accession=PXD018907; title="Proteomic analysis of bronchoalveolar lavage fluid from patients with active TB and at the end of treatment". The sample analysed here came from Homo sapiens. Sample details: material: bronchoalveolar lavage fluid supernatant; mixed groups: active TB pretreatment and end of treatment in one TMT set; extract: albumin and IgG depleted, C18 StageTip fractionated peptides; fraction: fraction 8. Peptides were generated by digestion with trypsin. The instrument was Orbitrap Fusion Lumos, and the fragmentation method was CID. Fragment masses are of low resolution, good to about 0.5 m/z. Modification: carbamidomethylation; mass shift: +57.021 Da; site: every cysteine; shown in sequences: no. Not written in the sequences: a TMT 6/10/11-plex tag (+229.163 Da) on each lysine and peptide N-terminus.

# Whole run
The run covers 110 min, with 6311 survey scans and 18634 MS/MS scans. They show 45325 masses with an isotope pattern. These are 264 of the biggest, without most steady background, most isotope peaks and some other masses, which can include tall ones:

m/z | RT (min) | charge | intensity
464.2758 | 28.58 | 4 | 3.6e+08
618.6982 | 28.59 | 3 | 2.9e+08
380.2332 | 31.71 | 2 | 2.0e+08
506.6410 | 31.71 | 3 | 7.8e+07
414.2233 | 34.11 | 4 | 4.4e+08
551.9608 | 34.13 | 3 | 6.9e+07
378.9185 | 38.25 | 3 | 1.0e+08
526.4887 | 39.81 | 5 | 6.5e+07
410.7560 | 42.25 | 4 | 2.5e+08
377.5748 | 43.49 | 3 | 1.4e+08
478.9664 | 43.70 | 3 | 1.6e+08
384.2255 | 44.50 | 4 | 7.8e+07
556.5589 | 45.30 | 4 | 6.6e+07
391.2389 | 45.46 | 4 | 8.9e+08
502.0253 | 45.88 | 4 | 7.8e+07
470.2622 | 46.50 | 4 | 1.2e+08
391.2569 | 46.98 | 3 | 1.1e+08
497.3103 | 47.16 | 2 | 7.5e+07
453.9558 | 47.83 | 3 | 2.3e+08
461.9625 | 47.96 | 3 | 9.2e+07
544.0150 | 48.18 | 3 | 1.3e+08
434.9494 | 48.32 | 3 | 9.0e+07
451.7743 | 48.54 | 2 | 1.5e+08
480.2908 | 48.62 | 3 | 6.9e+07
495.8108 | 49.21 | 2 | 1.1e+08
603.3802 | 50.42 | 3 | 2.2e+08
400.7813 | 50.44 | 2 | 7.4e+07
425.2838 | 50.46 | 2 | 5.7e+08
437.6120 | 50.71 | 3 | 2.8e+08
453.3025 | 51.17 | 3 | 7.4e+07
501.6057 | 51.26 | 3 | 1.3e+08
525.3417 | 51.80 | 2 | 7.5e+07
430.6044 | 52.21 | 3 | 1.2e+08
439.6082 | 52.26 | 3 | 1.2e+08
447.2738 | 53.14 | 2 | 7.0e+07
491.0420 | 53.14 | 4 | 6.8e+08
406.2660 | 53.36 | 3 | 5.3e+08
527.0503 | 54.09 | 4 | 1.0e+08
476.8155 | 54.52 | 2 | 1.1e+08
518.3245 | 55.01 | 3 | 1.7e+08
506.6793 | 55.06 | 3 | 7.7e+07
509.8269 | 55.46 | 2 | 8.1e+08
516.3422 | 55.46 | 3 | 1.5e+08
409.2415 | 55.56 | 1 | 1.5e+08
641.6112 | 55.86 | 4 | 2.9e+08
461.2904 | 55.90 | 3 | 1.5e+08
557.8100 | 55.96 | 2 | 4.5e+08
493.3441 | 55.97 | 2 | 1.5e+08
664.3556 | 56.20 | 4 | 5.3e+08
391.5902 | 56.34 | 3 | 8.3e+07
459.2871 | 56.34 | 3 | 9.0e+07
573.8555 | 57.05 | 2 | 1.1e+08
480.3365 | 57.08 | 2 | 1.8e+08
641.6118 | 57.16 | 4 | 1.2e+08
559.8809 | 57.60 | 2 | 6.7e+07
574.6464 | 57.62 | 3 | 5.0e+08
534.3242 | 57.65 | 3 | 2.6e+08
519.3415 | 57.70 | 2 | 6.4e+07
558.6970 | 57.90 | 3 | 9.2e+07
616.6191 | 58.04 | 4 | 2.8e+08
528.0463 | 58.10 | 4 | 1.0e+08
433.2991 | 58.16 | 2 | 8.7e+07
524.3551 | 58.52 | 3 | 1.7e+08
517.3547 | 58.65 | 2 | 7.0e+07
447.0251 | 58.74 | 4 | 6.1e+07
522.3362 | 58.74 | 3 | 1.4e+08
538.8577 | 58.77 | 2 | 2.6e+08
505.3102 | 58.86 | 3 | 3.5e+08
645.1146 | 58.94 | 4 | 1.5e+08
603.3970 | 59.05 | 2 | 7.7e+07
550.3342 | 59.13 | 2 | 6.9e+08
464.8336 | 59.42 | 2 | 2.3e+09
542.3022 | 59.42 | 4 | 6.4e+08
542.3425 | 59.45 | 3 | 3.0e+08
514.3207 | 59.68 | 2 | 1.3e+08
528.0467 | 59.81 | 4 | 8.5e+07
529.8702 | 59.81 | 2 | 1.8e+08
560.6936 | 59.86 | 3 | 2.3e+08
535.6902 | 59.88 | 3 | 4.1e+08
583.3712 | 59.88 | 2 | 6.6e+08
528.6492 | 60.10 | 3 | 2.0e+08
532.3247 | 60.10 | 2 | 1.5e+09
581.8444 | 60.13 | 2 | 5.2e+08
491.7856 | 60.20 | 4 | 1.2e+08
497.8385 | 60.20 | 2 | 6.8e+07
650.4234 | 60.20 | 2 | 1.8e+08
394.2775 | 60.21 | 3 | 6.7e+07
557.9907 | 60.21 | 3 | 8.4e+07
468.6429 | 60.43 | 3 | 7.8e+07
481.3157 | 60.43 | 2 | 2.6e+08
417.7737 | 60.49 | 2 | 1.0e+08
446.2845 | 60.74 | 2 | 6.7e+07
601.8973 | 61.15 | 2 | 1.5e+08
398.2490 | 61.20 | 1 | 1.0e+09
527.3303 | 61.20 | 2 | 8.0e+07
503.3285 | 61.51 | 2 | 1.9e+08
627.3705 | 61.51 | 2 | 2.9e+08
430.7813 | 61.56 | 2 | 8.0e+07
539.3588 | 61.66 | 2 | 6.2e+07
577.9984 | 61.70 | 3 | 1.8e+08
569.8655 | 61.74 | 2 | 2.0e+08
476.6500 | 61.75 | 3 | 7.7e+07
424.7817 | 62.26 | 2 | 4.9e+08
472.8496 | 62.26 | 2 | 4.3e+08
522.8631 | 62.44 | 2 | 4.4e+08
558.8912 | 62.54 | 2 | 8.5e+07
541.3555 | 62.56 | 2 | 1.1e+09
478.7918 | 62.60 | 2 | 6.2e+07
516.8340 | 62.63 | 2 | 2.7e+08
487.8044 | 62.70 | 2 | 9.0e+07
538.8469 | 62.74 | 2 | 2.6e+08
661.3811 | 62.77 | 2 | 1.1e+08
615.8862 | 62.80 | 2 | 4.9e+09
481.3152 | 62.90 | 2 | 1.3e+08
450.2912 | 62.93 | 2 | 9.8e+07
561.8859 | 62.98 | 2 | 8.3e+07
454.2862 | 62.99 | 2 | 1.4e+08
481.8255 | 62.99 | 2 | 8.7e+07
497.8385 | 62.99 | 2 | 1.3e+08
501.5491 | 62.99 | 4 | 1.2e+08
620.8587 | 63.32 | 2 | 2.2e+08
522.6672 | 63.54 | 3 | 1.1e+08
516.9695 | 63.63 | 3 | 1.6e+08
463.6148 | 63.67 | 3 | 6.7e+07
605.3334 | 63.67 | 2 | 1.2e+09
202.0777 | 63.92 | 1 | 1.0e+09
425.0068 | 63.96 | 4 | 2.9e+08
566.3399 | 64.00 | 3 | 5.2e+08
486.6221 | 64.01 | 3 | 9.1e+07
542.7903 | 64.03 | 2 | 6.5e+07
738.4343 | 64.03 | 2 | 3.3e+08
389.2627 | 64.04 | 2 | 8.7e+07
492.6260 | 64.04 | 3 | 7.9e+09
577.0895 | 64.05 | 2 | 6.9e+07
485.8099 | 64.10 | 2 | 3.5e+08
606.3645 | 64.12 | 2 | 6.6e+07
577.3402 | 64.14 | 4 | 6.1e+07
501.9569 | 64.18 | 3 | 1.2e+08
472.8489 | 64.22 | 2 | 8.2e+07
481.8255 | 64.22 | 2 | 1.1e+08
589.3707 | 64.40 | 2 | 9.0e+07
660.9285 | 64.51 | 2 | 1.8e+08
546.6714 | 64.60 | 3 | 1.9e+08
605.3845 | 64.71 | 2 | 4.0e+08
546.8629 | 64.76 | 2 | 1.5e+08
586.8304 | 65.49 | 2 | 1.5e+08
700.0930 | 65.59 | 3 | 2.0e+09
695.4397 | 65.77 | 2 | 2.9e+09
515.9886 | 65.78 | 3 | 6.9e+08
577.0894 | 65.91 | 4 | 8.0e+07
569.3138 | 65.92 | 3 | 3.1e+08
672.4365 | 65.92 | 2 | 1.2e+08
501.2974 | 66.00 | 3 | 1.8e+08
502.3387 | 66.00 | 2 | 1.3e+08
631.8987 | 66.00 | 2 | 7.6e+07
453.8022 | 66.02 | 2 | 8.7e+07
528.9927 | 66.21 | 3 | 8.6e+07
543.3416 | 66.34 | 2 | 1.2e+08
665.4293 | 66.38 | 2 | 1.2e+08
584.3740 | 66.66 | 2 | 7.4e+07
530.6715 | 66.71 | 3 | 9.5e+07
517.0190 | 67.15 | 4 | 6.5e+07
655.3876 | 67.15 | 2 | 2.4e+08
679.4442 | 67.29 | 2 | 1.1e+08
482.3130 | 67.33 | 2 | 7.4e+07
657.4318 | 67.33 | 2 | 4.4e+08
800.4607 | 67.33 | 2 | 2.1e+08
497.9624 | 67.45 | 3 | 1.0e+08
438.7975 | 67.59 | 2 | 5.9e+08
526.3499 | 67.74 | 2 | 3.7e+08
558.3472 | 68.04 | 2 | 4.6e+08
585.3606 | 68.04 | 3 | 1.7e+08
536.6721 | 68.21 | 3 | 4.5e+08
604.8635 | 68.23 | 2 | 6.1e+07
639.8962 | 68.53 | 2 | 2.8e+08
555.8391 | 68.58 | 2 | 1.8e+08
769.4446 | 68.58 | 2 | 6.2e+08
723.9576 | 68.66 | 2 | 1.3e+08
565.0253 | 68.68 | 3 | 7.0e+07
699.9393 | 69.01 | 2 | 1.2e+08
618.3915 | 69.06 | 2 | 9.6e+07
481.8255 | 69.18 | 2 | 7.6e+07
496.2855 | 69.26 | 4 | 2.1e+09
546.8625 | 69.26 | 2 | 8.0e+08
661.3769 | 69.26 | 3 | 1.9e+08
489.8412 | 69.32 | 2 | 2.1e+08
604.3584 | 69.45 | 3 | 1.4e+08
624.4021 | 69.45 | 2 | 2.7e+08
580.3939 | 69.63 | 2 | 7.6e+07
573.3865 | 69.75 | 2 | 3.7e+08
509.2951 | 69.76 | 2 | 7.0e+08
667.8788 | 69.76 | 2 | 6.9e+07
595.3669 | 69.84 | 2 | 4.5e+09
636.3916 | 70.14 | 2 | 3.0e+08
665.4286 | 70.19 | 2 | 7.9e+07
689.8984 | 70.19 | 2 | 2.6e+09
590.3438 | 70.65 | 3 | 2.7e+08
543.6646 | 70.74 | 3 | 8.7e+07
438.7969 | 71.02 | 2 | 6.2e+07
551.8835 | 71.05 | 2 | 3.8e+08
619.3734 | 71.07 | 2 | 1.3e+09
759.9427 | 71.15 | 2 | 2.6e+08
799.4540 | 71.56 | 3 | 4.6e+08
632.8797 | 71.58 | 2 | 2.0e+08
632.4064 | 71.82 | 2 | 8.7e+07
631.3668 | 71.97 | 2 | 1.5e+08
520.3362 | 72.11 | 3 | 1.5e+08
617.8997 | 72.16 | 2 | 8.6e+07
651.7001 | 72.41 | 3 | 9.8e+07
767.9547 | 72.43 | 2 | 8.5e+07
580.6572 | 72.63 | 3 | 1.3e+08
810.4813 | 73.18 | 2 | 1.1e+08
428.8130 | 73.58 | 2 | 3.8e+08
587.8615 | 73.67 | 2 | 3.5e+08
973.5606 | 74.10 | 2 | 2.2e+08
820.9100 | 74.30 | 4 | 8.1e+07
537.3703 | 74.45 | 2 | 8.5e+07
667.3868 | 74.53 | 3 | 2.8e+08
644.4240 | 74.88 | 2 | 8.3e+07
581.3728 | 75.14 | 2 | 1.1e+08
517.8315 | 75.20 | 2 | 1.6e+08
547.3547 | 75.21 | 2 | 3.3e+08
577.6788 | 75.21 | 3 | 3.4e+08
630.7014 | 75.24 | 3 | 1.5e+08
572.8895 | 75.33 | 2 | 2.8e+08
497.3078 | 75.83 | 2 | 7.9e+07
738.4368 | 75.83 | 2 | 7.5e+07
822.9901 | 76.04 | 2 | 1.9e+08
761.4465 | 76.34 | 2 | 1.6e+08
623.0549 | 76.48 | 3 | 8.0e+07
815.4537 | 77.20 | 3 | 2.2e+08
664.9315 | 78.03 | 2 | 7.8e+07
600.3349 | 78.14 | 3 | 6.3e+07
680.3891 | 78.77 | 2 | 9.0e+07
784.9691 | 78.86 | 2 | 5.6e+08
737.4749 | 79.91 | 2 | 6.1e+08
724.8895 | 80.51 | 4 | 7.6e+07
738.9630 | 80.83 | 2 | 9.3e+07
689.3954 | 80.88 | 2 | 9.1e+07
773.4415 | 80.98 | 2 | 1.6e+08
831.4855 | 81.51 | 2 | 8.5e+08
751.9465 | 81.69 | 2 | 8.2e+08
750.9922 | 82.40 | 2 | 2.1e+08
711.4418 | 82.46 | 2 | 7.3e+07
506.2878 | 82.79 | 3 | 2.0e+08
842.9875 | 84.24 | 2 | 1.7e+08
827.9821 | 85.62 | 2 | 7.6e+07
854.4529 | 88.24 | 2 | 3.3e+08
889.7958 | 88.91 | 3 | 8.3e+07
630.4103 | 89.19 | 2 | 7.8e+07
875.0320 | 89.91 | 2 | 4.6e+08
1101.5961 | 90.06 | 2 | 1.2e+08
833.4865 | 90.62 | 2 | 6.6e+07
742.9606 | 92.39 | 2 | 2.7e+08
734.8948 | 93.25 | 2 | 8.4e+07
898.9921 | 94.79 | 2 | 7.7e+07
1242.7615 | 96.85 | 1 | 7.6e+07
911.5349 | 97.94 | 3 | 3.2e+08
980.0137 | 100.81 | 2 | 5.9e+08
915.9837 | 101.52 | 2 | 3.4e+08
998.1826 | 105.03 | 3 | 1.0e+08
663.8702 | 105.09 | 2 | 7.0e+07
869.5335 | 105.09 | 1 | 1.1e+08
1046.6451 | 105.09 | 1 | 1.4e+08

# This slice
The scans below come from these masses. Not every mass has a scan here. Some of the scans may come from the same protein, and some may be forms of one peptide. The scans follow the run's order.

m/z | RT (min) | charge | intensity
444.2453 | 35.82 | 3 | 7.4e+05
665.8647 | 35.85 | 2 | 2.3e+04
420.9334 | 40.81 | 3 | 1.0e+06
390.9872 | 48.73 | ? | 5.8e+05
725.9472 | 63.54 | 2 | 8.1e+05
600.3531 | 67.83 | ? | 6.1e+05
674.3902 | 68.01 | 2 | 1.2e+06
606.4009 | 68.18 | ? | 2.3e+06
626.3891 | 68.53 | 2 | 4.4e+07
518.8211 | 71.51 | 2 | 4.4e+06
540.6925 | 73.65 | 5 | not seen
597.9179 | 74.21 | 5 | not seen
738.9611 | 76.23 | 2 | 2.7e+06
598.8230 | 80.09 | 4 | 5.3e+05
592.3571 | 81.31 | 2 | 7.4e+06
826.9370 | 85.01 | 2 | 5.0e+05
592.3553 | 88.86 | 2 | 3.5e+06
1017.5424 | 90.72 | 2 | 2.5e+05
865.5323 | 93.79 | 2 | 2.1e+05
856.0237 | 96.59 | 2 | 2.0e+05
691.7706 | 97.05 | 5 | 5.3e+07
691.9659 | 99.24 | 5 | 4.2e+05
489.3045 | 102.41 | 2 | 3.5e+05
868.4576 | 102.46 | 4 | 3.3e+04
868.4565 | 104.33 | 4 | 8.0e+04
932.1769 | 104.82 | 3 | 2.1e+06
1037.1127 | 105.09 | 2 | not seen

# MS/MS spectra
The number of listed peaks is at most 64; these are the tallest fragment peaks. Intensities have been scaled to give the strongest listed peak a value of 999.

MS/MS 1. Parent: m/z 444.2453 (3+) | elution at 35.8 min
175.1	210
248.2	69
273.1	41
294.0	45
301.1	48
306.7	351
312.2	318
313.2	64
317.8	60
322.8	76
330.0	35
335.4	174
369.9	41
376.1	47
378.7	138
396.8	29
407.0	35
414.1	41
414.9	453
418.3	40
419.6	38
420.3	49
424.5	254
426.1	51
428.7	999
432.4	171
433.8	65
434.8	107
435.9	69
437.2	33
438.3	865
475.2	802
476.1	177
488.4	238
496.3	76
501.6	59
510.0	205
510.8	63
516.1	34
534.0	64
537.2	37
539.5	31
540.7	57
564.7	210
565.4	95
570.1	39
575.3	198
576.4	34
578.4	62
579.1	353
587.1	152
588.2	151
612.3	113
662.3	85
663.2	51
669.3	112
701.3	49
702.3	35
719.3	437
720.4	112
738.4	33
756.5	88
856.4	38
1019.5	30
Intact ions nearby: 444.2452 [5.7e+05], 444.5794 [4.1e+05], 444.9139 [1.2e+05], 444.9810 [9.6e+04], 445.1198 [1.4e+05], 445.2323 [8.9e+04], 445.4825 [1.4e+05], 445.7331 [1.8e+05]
Hits:
1. VVFSGHYHR (99%)
Protein: Serine/threonine-protein phosphatase CPPED1 (CPPED1, Q9BRF8)
Assignments:
175.1 → y1
306.7 → y4^2+
312.2 → y2
335.4 → y5^2+
378.7 → y6^2+
428.7 → b6^2+
438.3 → parent-H2O^3+
475.2 → y3
476.1 → y3 iso1
575.3 → b3
576.4 → b3 iso1
579.1 → b8^2+
612.3 → y4
662.3 → b4
669.3 → y5
719.3 → b5
720.4 → b5 iso1
1019.5 → b7

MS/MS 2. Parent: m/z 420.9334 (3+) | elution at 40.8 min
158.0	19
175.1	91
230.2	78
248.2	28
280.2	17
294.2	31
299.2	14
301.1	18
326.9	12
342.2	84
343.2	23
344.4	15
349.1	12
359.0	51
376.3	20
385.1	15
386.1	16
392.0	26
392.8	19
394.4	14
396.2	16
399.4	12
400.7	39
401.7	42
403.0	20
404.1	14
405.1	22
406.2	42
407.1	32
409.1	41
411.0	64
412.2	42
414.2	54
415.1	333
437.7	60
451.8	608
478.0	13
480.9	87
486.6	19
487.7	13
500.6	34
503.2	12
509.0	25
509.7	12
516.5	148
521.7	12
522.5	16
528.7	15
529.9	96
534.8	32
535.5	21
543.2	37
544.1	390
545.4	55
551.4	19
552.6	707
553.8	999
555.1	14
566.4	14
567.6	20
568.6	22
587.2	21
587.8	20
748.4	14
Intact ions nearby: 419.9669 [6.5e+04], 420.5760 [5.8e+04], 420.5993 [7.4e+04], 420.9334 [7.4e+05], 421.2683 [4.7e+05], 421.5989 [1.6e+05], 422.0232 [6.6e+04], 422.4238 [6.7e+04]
Hits:
1. ALMKPSR (98%)
Protein: Annexin A5 (ANXA5, P08758)
Assignments:
175.1 → y1
342.2 → y3-NH3
414.2 → b2
415.1 → parent-H2O^3+
451.8 → b4^2+
480.9 → y6^2+
544.1 → b6^2+
545.4 → b3

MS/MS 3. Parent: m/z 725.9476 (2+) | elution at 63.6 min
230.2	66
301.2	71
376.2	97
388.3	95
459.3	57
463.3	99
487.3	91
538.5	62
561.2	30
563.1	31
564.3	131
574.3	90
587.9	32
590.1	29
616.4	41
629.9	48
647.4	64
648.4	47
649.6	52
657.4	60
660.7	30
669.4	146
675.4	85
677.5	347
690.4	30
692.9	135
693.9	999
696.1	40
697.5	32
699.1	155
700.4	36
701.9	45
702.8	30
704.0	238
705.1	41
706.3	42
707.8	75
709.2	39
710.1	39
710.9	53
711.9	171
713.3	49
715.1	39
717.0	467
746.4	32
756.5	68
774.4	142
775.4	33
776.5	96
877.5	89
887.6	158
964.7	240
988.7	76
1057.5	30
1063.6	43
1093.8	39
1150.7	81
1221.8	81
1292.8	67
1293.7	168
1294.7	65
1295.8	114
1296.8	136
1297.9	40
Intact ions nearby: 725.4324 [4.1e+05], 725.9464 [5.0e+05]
Hits:
1. ASVSTVLTSK (99%)
Protein: Hemoglobin subunit alpha (HBA1, P69905) (or a close relative)
Assignments:
301.2 → b1
376.2 → y1
388.3 → b2
459.3 → a3
463.3 → y2
487.3 → b3
564.3 → y3
574.3 → b4
647.4 → a5
657.4 → b5-H2O
675.4 → b5
677.5 → y4
717.0 → parent-H2O^2+
746.4 → a6
756.5 → b6-H2O
774.4 → b6
775.4 → b6 iso1
776.5 → y5
877.5 → y6
887.6 → b7
964.7 → y7
988.7 → b8
1057.5 → b9-H2O
1063.6 → y8
1150.7 → y9

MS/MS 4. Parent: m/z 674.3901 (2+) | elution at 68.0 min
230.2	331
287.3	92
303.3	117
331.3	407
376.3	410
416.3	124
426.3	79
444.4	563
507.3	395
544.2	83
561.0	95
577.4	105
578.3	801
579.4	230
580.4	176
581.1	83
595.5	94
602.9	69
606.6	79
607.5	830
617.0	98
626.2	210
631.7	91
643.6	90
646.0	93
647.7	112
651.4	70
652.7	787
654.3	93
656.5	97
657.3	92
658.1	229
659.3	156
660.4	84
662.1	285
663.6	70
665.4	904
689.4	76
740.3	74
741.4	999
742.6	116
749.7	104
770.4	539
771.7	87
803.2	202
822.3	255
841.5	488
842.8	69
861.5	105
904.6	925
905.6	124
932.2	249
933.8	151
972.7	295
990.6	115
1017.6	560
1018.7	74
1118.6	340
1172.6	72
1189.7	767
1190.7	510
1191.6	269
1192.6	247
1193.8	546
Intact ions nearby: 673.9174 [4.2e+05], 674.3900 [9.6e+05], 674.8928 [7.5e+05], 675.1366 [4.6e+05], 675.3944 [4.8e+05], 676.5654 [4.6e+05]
Hits:
1. TLYYAMK (99%)
Protein: Annexin A5 (ANXA5, P08758)
Assignments:
303.3 → a1
331.3 → b1
376.3 → y1
416.3 → a2
426.3 → b2-H2O
444.4 → b2
507.3 → y2
578.3 → y3
607.5 → b3
665.4 → parent-H2O^2+
741.4 → y4
742.6 → y4 iso1
770.4 → b4
841.5 → b5
904.6 → y5
905.6 → y5 iso1
972.7 → b6
1017.6 → y6
1018.7 → y6 iso1

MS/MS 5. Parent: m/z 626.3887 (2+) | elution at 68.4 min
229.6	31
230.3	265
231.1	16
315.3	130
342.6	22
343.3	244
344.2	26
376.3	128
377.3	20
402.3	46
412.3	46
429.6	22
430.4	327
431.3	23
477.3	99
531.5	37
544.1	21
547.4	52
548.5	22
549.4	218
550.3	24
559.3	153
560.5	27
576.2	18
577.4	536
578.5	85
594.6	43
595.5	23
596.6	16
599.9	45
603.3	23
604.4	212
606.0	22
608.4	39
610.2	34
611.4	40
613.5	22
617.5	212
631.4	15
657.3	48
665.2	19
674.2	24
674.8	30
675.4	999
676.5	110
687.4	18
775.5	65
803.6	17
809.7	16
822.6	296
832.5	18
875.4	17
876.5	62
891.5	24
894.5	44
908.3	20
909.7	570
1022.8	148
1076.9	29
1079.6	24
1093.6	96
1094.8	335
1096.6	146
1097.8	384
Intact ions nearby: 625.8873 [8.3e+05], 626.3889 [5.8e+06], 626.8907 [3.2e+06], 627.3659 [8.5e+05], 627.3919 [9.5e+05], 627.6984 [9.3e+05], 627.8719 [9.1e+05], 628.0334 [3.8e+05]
Hits:
1. LSFPTTK (99%)
Protein: Hemoglobin subunit alpha (HBA1, P69905) (or a close relative)
Assignments:
315.3 → a1
343.3 → b1
376.3 → y1
377.3 → y1 iso1
402.3 → a2
412.3 → b2-H2O
430.4 → b2
431.3 → b2 iso1
477.3 → y2
549.4 → a3
559.3 → b3-H2O
577.4 → b3
617.5 → parent-H2O^2+
675.4 → y4
676.5 → y4 iso1
775.5 → b5
822.6 → y5
876.5 → b6
891.5 → y6-H2O
909.7 → y6

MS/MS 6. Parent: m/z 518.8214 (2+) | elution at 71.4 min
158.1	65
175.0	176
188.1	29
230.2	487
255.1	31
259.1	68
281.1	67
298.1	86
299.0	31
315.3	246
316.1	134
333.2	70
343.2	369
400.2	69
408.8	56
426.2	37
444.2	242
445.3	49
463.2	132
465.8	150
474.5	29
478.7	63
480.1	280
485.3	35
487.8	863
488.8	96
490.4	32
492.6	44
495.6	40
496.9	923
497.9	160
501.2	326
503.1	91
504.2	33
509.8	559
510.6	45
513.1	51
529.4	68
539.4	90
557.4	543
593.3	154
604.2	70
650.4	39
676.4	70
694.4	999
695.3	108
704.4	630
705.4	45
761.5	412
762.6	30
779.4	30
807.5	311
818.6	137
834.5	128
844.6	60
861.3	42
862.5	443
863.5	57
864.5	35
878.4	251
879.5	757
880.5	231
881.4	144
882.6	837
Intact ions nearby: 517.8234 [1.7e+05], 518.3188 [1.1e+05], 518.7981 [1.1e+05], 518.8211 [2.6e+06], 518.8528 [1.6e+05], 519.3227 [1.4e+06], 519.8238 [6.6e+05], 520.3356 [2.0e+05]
Hits:
1. ITIFGTR (99%)
Protein: Annexin A5 (ANXA5, P08758)
Assignments:
158.1 → y1-NH3
175.0 → y1
259.1 → y2-NH3
315.3 → a1
333.2 → y3
343.2 → b1
426.2 → b2-H2O
444.2 → b2
445.3 → b2 iso1
463.2 → y4-NH3
480.1 → y4
509.8 → parent-H2O^2+
529.4 → a3
539.4 → b3-H2O
557.4 → b3
593.3 → y5
694.4 → y6
695.3 → y6 iso1
704.4 → b4
705.4 → b4 iso1
761.5 → b5
762.6 → b5 iso1
844.6 → b6-H2O
862.5 → b6
863.5 → b6 iso1

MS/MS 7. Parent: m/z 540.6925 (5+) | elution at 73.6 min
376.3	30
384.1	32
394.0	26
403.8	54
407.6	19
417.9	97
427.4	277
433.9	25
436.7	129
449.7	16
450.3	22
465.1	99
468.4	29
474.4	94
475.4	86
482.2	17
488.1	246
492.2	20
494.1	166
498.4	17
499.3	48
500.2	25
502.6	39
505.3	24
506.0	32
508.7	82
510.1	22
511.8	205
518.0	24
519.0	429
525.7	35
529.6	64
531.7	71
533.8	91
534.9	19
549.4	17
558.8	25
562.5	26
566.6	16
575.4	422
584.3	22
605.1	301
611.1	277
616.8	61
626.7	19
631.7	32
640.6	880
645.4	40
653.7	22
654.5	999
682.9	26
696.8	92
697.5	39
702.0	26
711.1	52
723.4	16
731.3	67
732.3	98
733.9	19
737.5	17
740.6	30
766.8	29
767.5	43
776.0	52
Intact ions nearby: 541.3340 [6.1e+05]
Hits:
1. VAHVDDMPNALSALSDLHAHK (99%)
Protein: Hemoglobin subunit alpha (HBA1, P69905) (or a close relative)
Assignments:
417.9 → y5^2+
436.7 → y10^3+
474.4 → y11^3+
519.0 → y7^2+
575.4 → y8^2+
584.3 → y3
605.1 → b9^2+
611.1 → y9^2+
640.6 → b10^2+
654.5 → y10^2+
696.8 → b11^2+

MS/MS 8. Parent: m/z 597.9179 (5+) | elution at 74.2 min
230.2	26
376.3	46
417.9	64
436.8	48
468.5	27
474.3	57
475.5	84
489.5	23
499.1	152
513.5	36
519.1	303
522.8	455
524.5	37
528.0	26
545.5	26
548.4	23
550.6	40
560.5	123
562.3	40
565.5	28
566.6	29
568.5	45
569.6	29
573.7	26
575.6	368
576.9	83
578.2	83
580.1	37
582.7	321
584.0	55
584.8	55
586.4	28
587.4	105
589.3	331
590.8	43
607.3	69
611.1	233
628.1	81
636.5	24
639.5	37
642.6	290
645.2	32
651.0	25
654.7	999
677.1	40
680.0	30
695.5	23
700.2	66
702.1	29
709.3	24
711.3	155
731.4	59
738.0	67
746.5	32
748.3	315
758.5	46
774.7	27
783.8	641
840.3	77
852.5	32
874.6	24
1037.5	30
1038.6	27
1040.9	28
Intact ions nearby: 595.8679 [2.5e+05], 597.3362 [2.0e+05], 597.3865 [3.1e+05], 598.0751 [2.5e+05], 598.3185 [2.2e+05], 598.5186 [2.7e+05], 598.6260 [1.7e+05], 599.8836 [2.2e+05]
Relative to scan 7, this peptide measures about 286.13 Da heavier. Recurring here: scan 7's y8^2+, y9^2+ and y10^2+. Shifted by that mass, divided by the ion's charge: scan 7's b9^2+ to 748.3 (b12^2+ here), b10^2+ to 783.8 (b13^2+ here).
Hits:
1. TNAVAHVDDMPNALSALSDLHAHK (99%)
Protein: Hemoglobin subunit alpha (HBA1, P69905) (or a close relative)
Assignments:
376.3 → y1
475.5 → y6^2+
499.1 → b3-NH3
519.1 → y7^2+ or b8^2+
575.6 → y8^2+
576.9 → b9^2+
587.4 → a4
611.1 → y9^2+
642.6 → b10^2+
654.7 → y10^2+
711.3 → y11^2+
746.5 → y12^2+
748.3 → b12^2+
783.8 → b13^2+
1037.5 → b8

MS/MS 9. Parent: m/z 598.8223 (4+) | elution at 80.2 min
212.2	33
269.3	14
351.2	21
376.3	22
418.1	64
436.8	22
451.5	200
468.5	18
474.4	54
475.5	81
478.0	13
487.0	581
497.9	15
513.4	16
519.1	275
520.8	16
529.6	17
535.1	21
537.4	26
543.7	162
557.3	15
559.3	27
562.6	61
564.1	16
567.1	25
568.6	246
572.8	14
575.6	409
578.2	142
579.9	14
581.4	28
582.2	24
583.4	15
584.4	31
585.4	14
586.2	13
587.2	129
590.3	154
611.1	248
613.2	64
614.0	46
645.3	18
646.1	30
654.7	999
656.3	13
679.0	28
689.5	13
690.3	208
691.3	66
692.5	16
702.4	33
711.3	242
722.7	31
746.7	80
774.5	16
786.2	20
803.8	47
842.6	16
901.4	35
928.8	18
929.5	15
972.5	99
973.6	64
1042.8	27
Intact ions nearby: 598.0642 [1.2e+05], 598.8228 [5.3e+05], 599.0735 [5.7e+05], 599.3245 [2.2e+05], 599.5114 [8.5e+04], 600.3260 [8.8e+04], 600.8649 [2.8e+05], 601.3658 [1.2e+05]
Compared with scan 7, the neutral mass is about 307.17 Da lighter. Recurring here: scan 7's y3, y7^2+, y8^2+, y9^2+, y10^2+, y10^3+ and y11^3+. Moved by the same mass, divided by the ion's charge: scan 7's b9^2+ to 451.5 (b6^2+ here), b10^2+ to 487.0 (b7^2+ here).
Hits:
1. VDDMPNALSALSDLHAHK (99%)
Protein: Hemoglobin subunit alpha (HBA1, P69905) (or a close relative)
Assignments:
376.3 → y1
436.8 → y10^3+
451.5 → b6^2+
474.4 → y11^3+
475.5 → y6^2+
487.0 → b7^2+
519.1 → y7^2+
559.3 → b3
568.6 → y14^3+
575.6 → y8^2+
584.4 → y3
585.4 → y3 iso1
587.2 → b9^2+
611.1 → y9^2+
654.7 → y10^2+
679.0 → b11^2+
690.3 → b4
691.3 → b4 iso1
711.3 → y11^2+
722.7 → b12^2+
746.7 → y12^2+
901.4 → b6
972.5 → b7
973.6 → b7 iso1

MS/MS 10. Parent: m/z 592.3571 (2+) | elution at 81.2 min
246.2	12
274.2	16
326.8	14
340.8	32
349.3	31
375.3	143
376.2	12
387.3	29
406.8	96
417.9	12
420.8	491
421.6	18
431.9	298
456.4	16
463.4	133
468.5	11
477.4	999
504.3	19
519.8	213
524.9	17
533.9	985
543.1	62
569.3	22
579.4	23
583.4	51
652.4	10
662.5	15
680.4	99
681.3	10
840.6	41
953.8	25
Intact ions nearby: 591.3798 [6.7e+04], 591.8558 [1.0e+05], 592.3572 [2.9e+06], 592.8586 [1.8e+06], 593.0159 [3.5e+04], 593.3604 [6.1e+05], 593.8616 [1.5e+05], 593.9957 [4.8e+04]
Hits:
1. LLSHCLLV (99%)
Protein: Hemoglobin subunit alpha (HBA1, P69905) (or a close relative)
Assignments:
340.8 → b4^2+
420.8 → b5^2+
477.4 → b6^2+
533.9 → b7^2+
583.4 → parent-H2O^2+
680.4 → b4
681.3 → b4 iso1
840.6 → b5
953.8 → b6

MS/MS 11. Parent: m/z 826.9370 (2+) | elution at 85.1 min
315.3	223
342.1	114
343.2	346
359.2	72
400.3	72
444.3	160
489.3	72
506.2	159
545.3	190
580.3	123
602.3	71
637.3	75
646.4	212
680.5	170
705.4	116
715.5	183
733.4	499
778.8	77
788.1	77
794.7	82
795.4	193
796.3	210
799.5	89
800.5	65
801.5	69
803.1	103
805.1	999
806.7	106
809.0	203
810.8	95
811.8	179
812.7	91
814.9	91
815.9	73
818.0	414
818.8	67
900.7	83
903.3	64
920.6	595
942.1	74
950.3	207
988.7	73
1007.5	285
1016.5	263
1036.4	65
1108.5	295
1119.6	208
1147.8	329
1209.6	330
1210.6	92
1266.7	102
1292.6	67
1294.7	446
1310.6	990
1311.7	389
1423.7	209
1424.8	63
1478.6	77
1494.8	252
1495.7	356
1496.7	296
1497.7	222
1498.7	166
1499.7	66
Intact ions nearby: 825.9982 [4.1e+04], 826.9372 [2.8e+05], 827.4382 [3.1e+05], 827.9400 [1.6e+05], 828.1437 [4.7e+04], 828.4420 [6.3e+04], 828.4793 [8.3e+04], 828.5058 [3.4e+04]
Hits:
1. ITTTSPWMFPSR (99%)
Protein: Phosphatidylcholine-sterol acyltransferase (LCAT, P04180)
Assignments:
315.3 → a1
342.1 → y3-NH3
343.2 → b1
359.2 → y3
444.3 → b2
489.3 → y4-NH3
506.2 → y4
545.3 → b3
637.3 → y5
646.4 → b4
705.4 → a5
715.5 → b5-H2O
733.4 → b5
818.0 → parent-H2O^2+
903.3 → y7-NH3
920.6 → y7
1007.5 → y8
1016.5 → b7
1108.5 → y9
1119.6 → a8
1147.8 → b8
1209.6 → y10
1210.6 → y10 iso1
1292.6 → y11-H2O
1294.7 → b9
1310.6 → y11
1311.7 → y11 iso1
1478.6 → b11

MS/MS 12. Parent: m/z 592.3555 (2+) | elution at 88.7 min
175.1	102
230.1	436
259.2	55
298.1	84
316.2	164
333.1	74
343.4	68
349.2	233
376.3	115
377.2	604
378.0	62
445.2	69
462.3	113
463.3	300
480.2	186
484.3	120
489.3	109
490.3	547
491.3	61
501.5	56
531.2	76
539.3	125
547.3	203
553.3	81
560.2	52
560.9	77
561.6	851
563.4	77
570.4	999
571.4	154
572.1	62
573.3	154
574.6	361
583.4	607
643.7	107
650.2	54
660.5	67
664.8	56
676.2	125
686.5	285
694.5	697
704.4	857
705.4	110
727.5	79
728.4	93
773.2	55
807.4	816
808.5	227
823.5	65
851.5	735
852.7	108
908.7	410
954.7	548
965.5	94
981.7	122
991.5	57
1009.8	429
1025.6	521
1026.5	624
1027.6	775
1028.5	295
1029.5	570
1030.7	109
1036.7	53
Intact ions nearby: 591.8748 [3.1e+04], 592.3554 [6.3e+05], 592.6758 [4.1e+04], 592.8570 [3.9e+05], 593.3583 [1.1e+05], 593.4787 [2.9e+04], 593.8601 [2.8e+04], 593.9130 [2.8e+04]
Compared with scan 6, this peptide measures about 147.07 Da heavier. Shared peaks include scan 6's y1, y3, y4 and y6. Moved by the same mass: that scan's b1 to 490.3 (b2 here), b3 to 704.4 (b4 here), b4 to 851.5 (b5 here).
Hits:
1. FITIFGTR (98%)
Protein: Annexin A5 (ANXA5, P08758)
Assignments:
175.1 → y1
259.2 → y2-NH3
316.2 → y3-NH3
333.1 → y3
349.2 → a1
377.2 → b1
462.3 → a2 or y4-H2O
480.2 → y4
490.3 → b2
491.3 → b2 iso1
563.4 → a3
573.3 → b3-H2O
583.4 → parent-H2O^2+
686.5 → b4-H2O
694.5 → y6
704.4 → b4
705.4 → b4 iso1
807.4 → y7
808.5 → y7 iso1
823.5 → a5
851.5 → b5
852.7 → b5 iso1
991.5 → b7-H2O

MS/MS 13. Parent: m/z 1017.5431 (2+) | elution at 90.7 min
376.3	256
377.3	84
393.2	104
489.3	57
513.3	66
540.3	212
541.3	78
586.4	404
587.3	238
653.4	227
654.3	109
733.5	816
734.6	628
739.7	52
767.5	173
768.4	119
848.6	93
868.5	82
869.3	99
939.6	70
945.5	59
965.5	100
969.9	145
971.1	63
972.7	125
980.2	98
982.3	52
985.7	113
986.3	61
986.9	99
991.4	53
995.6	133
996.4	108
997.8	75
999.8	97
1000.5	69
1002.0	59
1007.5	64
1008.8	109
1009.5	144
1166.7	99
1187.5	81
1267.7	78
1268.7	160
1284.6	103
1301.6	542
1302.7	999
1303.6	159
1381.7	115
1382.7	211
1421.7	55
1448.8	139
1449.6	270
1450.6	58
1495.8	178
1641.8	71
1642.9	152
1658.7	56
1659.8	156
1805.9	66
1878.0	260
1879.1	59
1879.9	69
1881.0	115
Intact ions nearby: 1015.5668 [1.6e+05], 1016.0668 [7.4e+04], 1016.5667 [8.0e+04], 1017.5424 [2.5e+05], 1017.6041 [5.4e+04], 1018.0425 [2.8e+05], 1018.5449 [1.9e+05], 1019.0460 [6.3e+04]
Hits:
1. YFLNTCGTDFPIK (99%)
Protein: Beta-1,3-galactosyl-O-glycosyl-glycoprotein beta-1,6-N-acetylglucosaminyltransferase 3 (GCNT3, O95395)
Assignments:
376.3 → y1
377.3 → y1 iso1
393.2 → b1
489.3 → y2
540.3 → b2
541.3 → b2 iso1
586.4 → y3
653.4 → b3
654.3 → b3 iso1
733.5 → y4
767.5 → b4
848.6 → y5
868.5 → b5
1000.5 → a6
1008.8 → parent-H2O^2+
1009.5 → parent-NH3^2+
1166.7 → y8
1267.7 → y9
1284.6 → b9-NH3
1301.6 → b9
1381.7 → y10
1448.8 → b10
1658.7 → b12

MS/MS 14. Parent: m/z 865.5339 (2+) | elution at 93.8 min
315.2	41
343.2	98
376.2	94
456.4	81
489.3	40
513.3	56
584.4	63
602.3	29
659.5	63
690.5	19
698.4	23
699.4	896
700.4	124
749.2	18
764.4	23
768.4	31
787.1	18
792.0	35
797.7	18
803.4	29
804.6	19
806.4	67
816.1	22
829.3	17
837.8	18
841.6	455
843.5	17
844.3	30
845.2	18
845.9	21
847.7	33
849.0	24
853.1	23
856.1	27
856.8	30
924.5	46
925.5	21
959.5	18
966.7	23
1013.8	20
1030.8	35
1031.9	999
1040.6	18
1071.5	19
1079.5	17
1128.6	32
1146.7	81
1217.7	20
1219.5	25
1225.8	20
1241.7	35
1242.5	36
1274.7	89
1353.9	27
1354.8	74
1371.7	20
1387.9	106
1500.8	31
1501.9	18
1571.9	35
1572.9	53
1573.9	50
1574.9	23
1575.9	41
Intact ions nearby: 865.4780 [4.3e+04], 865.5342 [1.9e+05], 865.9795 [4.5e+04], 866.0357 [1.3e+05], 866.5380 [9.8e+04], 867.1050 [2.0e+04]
Hits:
1. ILGADPQFGLIK (99%)
Protein: Serine/threonine-protein phosphatase CPPED1 (CPPED1, Q9BRF8)
Assignments:
315.2 → a1
343.2 → b1
376.2 → y1
456.4 → b2
489.3 → y2
513.3 → b3
602.3 → y3
659.5 → y4
699.4 → b5
700.4 → b5 iso1
768.4 → a6
806.4 → y5
924.5 → b7
925.5 → b7 iso1
1031.9 → y7
1128.6 → b9
1146.7 → y8
1241.7 → b10
1274.7 → y10
1354.8 → b11
1387.9 → y11

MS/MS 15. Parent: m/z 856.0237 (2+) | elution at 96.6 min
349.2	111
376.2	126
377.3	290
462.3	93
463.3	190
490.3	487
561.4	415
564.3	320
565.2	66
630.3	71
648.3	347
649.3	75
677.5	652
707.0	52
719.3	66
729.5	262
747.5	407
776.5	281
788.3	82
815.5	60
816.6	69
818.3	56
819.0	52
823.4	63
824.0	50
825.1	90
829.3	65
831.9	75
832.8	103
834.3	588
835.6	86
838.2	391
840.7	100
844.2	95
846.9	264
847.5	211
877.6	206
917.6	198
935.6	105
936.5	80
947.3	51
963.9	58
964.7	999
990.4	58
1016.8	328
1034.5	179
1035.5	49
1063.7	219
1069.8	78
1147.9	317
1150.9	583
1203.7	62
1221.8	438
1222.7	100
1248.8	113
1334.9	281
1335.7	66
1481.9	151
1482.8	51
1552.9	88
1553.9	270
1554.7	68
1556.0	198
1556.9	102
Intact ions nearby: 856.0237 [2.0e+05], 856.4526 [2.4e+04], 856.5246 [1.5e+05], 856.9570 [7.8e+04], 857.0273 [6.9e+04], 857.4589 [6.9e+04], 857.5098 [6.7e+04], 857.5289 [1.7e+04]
Compared with scan 3, the neutral mass is about 260.15 Da heavier. Shared peaks include scan 3's y2, y3, y4, y5, y6, y7, y8 and y9. Moved by the same mass: that scan's b1 to 561.4 (b3 here), b2 to 648.3 (b4 here), b3 to 747.5 (b5 here), b5 to 935.6 (b7 here), b6 to 1034.5 (b8 here).
Hits:
1. FLASVSTVLTSK (99%)
Protein: Hemoglobin subunit alpha (HBA1, P69905) (or a close relative)
Assignments:
349.2 → a1
376.2 → y1
377.3 → b1
462.3 → a2
463.3 → y2
490.3 → b2
561.4 → b3
564.3 → y3
565.2 → y3 iso1
630.3 → b4-H2O
648.3 → b4
649.3 → b4 iso1
677.5 → y4
719.3 → a5
729.5 → b5-H2O
747.5 → b5
776.5 → y5
816.6 → b6-H2O
846.9 → parent-H2O^2+
877.6 → y6
917.6 → b7-H2O
935.6 → b7
936.5 → b7 iso1
964.7 → y7
1034.5 → b8
1035.5 → b8 iso1
1063.7 → y8
1150.9 → y9
1203.7 → y10-H2O
1221.8 → y10
1222.7 → y10 iso1
1248.8 → b10
1334.9 → y11
1335.7 → b11

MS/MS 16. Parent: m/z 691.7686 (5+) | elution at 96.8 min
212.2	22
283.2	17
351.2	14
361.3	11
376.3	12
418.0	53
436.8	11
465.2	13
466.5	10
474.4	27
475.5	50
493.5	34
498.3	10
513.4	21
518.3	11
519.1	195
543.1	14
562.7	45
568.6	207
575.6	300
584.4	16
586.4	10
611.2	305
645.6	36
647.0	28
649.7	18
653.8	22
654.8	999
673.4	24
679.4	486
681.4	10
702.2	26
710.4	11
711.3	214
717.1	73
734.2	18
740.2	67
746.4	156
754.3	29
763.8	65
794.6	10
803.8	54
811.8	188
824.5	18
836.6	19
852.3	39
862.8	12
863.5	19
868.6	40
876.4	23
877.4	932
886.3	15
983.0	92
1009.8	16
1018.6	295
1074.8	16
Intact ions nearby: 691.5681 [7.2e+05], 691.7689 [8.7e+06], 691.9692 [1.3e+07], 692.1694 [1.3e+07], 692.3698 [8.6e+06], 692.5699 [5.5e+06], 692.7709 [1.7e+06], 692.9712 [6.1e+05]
Relative to scan 8, this peptide measures about 469.25 Da heavier. The peaks in common include scan 8's y6^2+, y8^2+, y9^2+, y10^2+, y11^2+ and y12^2+. Moved by the same mass, divided by the ion's charge: scan 8's b9^2+ to 811.8 (b14^2+ here), b10^2+ to 877.4 (b15^2+ here).
Hits:
1. VADALTNAVAHVDDMPNALSALSDLHAHK (99%)
Protein: Hemoglobin subunit alpha (HBA1, P69905) (or a close relative)
Assignments:
418.0 → y5^2+
475.5 → y6^2+
513.4 → y2
519.1 → y7^2+
568.6 → y14^3+
575.6 → y8^2+
611.2 → y9^2+
647.0 → b11^2+
654.8 → y10^2+
711.3 → y11^2+
746.4 → y12^2+
811.8 → b14^2+
852.3 → y14^2+
877.4 → b15^2+

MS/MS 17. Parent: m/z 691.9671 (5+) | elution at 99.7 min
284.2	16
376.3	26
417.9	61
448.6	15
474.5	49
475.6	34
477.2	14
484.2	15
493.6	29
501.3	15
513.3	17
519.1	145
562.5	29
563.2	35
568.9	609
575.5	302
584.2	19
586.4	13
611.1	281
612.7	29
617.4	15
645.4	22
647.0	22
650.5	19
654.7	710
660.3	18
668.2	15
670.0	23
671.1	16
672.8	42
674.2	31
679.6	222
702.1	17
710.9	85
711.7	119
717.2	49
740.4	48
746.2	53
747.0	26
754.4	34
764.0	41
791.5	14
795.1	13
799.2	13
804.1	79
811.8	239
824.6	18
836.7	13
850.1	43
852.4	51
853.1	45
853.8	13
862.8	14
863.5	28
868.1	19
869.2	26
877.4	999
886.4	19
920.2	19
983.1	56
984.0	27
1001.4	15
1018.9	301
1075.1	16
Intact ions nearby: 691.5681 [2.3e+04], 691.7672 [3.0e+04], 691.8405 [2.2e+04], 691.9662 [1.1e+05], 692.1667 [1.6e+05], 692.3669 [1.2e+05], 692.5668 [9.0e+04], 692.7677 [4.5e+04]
Compared with scan 16, this peptide measures about 0.99 Da heavier. The peaks in common include that scan's b14^2+, b15^2+, y5^2+, y7^2+, y8^2+, y9^2+, y10^2+ and y11^2+.
Hits:
1. VADALTN[+0.9840]AVAHVDDMPNALSALSDLHAHK (55%)
2. VADALTNAVAHVDDMPN[+0.9840]ALSALSDLHAHK (30%)
Protein: Hemoglobin subunit alpha (HBA1, P69905) (or a close relative)
Assignments for the leading candidate:
376.3 → y1
417.9 → y5^2+
519.1 → y7^2+
575.5 → y8^2+
611.1 → y9^2+
654.7 → y10^2+
710.9 → y11^2+
754.4 → b13^2+
811.8 → b14^2+
877.4 → b15^2+
983.1 → b17^2+
1018.9 → b18^2+

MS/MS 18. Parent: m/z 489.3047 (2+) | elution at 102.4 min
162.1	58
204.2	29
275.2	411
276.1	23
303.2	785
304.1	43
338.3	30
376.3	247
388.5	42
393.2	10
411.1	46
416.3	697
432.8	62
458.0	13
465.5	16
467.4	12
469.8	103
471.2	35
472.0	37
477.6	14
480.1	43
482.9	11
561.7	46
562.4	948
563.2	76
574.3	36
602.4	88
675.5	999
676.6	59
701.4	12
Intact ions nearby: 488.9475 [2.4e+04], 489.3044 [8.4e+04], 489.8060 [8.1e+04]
Hits: unassigned

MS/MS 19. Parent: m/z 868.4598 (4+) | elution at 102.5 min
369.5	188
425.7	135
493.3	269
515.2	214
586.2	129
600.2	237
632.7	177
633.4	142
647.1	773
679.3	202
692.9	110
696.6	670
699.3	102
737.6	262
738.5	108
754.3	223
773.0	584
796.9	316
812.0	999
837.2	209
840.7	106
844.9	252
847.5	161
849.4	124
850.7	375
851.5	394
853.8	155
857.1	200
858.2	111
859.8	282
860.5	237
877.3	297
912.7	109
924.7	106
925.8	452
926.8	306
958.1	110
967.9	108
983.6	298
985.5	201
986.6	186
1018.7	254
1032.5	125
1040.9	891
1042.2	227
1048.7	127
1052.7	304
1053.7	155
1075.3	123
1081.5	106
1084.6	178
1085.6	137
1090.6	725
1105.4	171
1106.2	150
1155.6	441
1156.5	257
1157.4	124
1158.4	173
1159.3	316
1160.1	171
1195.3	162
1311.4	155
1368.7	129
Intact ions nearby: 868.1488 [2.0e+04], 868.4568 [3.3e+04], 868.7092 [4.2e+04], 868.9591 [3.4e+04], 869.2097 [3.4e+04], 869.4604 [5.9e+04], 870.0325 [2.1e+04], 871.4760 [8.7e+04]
Hits:
1. VADALTNAVAHVDDMPNALSALSDLHAH[+15.9949]K (65%)
2. VADALTNAVAHVDDMPNALSALSDLH[+15.9949]AHK (10%)
Protein: Hemoglobin subunit alpha (HBA1, P69905) (or a close relative), if the peptide is right
Assignments for the leading candidate:
369.5 → y4^2+
515.2 → b3
586.2 → b4
647.1 → b11^2+
696.6 → b12^2+
699.3 → b5
737.6 → y4
738.5 → y4 iso1
773.0 → y19^3+
850.7 → y5
877.3 → b15^2+
925.8 → y15^2+ or b16^2+
958.1 → b26^3+
985.5 → b8
1040.9 → y17^2+
1052.7 → y7
1053.7 → y7 iso1
1084.6 → b9
1085.6 → b9 iso1
1155.6 → b10
1156.5 → b10 iso1
1311.4 → b24^2+

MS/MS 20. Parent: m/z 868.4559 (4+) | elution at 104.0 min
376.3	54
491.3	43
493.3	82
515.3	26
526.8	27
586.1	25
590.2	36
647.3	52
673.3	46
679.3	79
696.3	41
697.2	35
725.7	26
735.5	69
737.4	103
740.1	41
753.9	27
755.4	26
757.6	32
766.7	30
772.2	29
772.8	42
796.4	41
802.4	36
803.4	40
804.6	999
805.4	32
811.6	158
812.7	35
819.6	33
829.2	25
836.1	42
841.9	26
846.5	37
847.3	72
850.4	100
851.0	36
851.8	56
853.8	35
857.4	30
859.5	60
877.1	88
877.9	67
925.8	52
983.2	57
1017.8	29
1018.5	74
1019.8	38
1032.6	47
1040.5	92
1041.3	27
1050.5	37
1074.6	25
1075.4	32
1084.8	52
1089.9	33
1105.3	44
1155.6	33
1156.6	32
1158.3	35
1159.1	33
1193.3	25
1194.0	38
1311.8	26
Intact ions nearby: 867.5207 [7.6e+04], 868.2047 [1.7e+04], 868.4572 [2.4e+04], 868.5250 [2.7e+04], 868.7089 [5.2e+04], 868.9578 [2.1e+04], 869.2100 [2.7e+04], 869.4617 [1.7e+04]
Hits:
1. VADALTNAVAHVDDMPNALSALSDLH[+15.9949]AHK (35%)
2. VADALTNAVAHVDDMPNALSALSDLHAH[+15.9949]K (35%)
Protein: Hemoglobin subunit alpha (HBA1, P69905) (or a close relative), if the peptide is right
Assignments for the leading candidate:
376.3 → y1
493.3 → b8^2+
515.3 → b3
737.4 → y4
811.6 → b14^2+ or y13^2+
850.4 → y5
877.1 → b15^2+
1040.5 → y17^2+
1074.6 → b19^2+
1155.6 → b10

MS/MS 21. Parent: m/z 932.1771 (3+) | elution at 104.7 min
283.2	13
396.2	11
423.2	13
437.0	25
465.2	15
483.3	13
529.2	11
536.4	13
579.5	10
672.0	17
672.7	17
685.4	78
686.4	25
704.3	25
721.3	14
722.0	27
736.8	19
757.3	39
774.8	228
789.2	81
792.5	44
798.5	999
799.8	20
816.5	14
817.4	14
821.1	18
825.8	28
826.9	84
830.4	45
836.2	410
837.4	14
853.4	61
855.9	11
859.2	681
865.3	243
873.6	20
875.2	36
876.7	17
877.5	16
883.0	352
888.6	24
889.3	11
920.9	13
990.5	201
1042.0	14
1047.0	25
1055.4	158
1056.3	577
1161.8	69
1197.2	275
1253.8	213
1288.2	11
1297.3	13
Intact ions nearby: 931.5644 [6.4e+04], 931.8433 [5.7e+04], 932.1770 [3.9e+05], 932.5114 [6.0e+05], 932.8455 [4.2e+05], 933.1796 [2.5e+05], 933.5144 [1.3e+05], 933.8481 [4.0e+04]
Hits:
1. KVADALTNAVAHVDDMPNALSAL (99%)
Protein: Hemoglobin subunit alpha (HBA1, P69905) (or a close relative)
Assignments:
437.0 → b4^2+
685.4 → y7
774.8 → b18^3+
798.5 → b19^3+
825.8 → b12^2+
836.2 → b20^3+
875.2 → b13^2+
888.6 → b22^3+
990.5 → b15^2+
1055.4 → b16^2+ or y21^2+
1056.3 → b6

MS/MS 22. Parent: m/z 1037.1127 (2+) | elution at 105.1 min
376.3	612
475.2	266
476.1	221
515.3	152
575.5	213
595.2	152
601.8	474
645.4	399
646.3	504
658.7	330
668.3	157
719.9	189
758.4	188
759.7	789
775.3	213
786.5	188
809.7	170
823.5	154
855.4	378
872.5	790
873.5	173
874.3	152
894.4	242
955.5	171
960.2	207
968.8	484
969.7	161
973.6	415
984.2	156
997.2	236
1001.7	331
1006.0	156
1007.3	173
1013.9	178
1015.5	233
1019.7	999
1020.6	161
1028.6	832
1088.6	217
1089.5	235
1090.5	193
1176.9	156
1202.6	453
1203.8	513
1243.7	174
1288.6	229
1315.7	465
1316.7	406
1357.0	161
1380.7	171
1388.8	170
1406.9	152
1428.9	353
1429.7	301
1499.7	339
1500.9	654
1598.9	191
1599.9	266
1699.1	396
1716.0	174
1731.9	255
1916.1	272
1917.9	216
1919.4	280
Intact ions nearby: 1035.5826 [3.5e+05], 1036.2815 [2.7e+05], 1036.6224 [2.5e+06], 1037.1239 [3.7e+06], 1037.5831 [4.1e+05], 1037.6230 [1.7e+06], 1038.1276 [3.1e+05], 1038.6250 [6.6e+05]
Hits:
1. ETSGNLEQ[+0.9840]LLLAVVK (55%)
2. ETSGN[+0.9840]LEQLLLAVVK (40%)
Protein: Annexin A5 (ANXA5, P08758)
Assignments for the leading candidate:
376.3 → y1
475.2 → y2
645.4 → y4
758.4 → y5
1089.5 → b8
1090.5 → b8 iso1
1202.6 → b9
1315.7 → b10
1316.7 → b10 iso1
1428.9 → b11
1429.7 → b11 iso1
1499.7 → b12
1598.9 → b13

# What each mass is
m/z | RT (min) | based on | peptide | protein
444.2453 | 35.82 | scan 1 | VVFSGHYHR | CPPED1
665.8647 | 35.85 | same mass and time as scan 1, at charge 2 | VVFSGHYHR | CPPED1
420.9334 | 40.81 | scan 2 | ALMKPSR | ANXA5
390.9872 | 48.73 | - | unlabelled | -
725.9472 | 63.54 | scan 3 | ASVSTVLTSK | HBA1 (or a close relative)
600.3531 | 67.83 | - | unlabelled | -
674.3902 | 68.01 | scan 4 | TLYYAMK | ANXA5
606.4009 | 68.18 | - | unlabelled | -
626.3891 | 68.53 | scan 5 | LSFPTTK | HBA1 (or a close relative)
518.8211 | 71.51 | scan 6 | ITIFGTR | ANXA5
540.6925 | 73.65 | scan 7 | VAHVDDMPNALSALSDLHAHK | HBA1 (or a close relative)
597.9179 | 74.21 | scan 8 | TNAVAHVDDMPNALSALSDLHAHK | HBA1 (or a close relative)
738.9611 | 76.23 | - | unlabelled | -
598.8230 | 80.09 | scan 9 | VDDMPNALSALSDLHAHK | HBA1 (or a close relative)
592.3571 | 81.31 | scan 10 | LLSHCLLV | HBA1 (or a close relative)
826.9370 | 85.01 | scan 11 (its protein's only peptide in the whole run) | ITTTSPWMFPSR | LCAT (rests on one peptide)
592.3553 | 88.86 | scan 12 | FITIFGTR | ANXA5
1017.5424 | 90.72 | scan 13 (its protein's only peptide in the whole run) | YFLNTCGTDFPIK | GCNT3 (rests on one peptide)
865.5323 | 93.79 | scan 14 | ILGADPQFGLIK | CPPED1
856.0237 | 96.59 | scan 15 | FLASVSTVLTSK | HBA1 (or a close relative)
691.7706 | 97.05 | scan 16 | VADALTNAVAHVDDMPNALSALSDLHAHK | HBA1 (or a close relative)
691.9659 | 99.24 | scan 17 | VADALTN[+0.9840]AVAHVDDMPNALSALSDLHAHK (site uncertain) | HBA1 (or a close relative)
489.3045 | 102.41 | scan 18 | unlabelled | -
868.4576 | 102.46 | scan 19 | VADALTNAVAHVDDMPNALSALSDLHAH[+15.9949]K (uncertain) | HBA1 (or a close relative), if the peptide is right
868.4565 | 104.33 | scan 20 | VADALTNAVAHVDDMPNALSALSDLH[+15.9949]AHK (only a guess) | HBA1 (or a close relative), if the peptide is right
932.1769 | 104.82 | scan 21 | KVADALTNAVAHVDDMPNALSAL | HBA1 (or a close relative)
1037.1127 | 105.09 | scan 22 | ETSGNLEQ[+0.9840]LLLAVVK (site uncertain) | ANXA5

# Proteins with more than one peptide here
- Scans 1 and 14: 2 peptides of Serine/threonine-protein phosphatase CPPED1 (CPPED1, Q9BRF8). These scans cover residues 36-47 and 242-250 of its 314 residues.
- Scans 2, 4, 6, 12 and 22: 5 peptides of Annexin A5 (ANXA5, P08758). These scans cover residues 83-89, 194-201, 228-242 and 254-260 of its 320 residues.
- Scans 3, 5, 7, 8, 9, 10, 15, 16, 17 and 21: 9 peptides of Hemoglobin subunit alpha (HBA1, P69905). These scans cover residues 35-41, 62-91, 101-108 and 129-140 of its 142 residues. 1 of the peptides could also come from a close relative. Scans 19 and 20 may belong here too.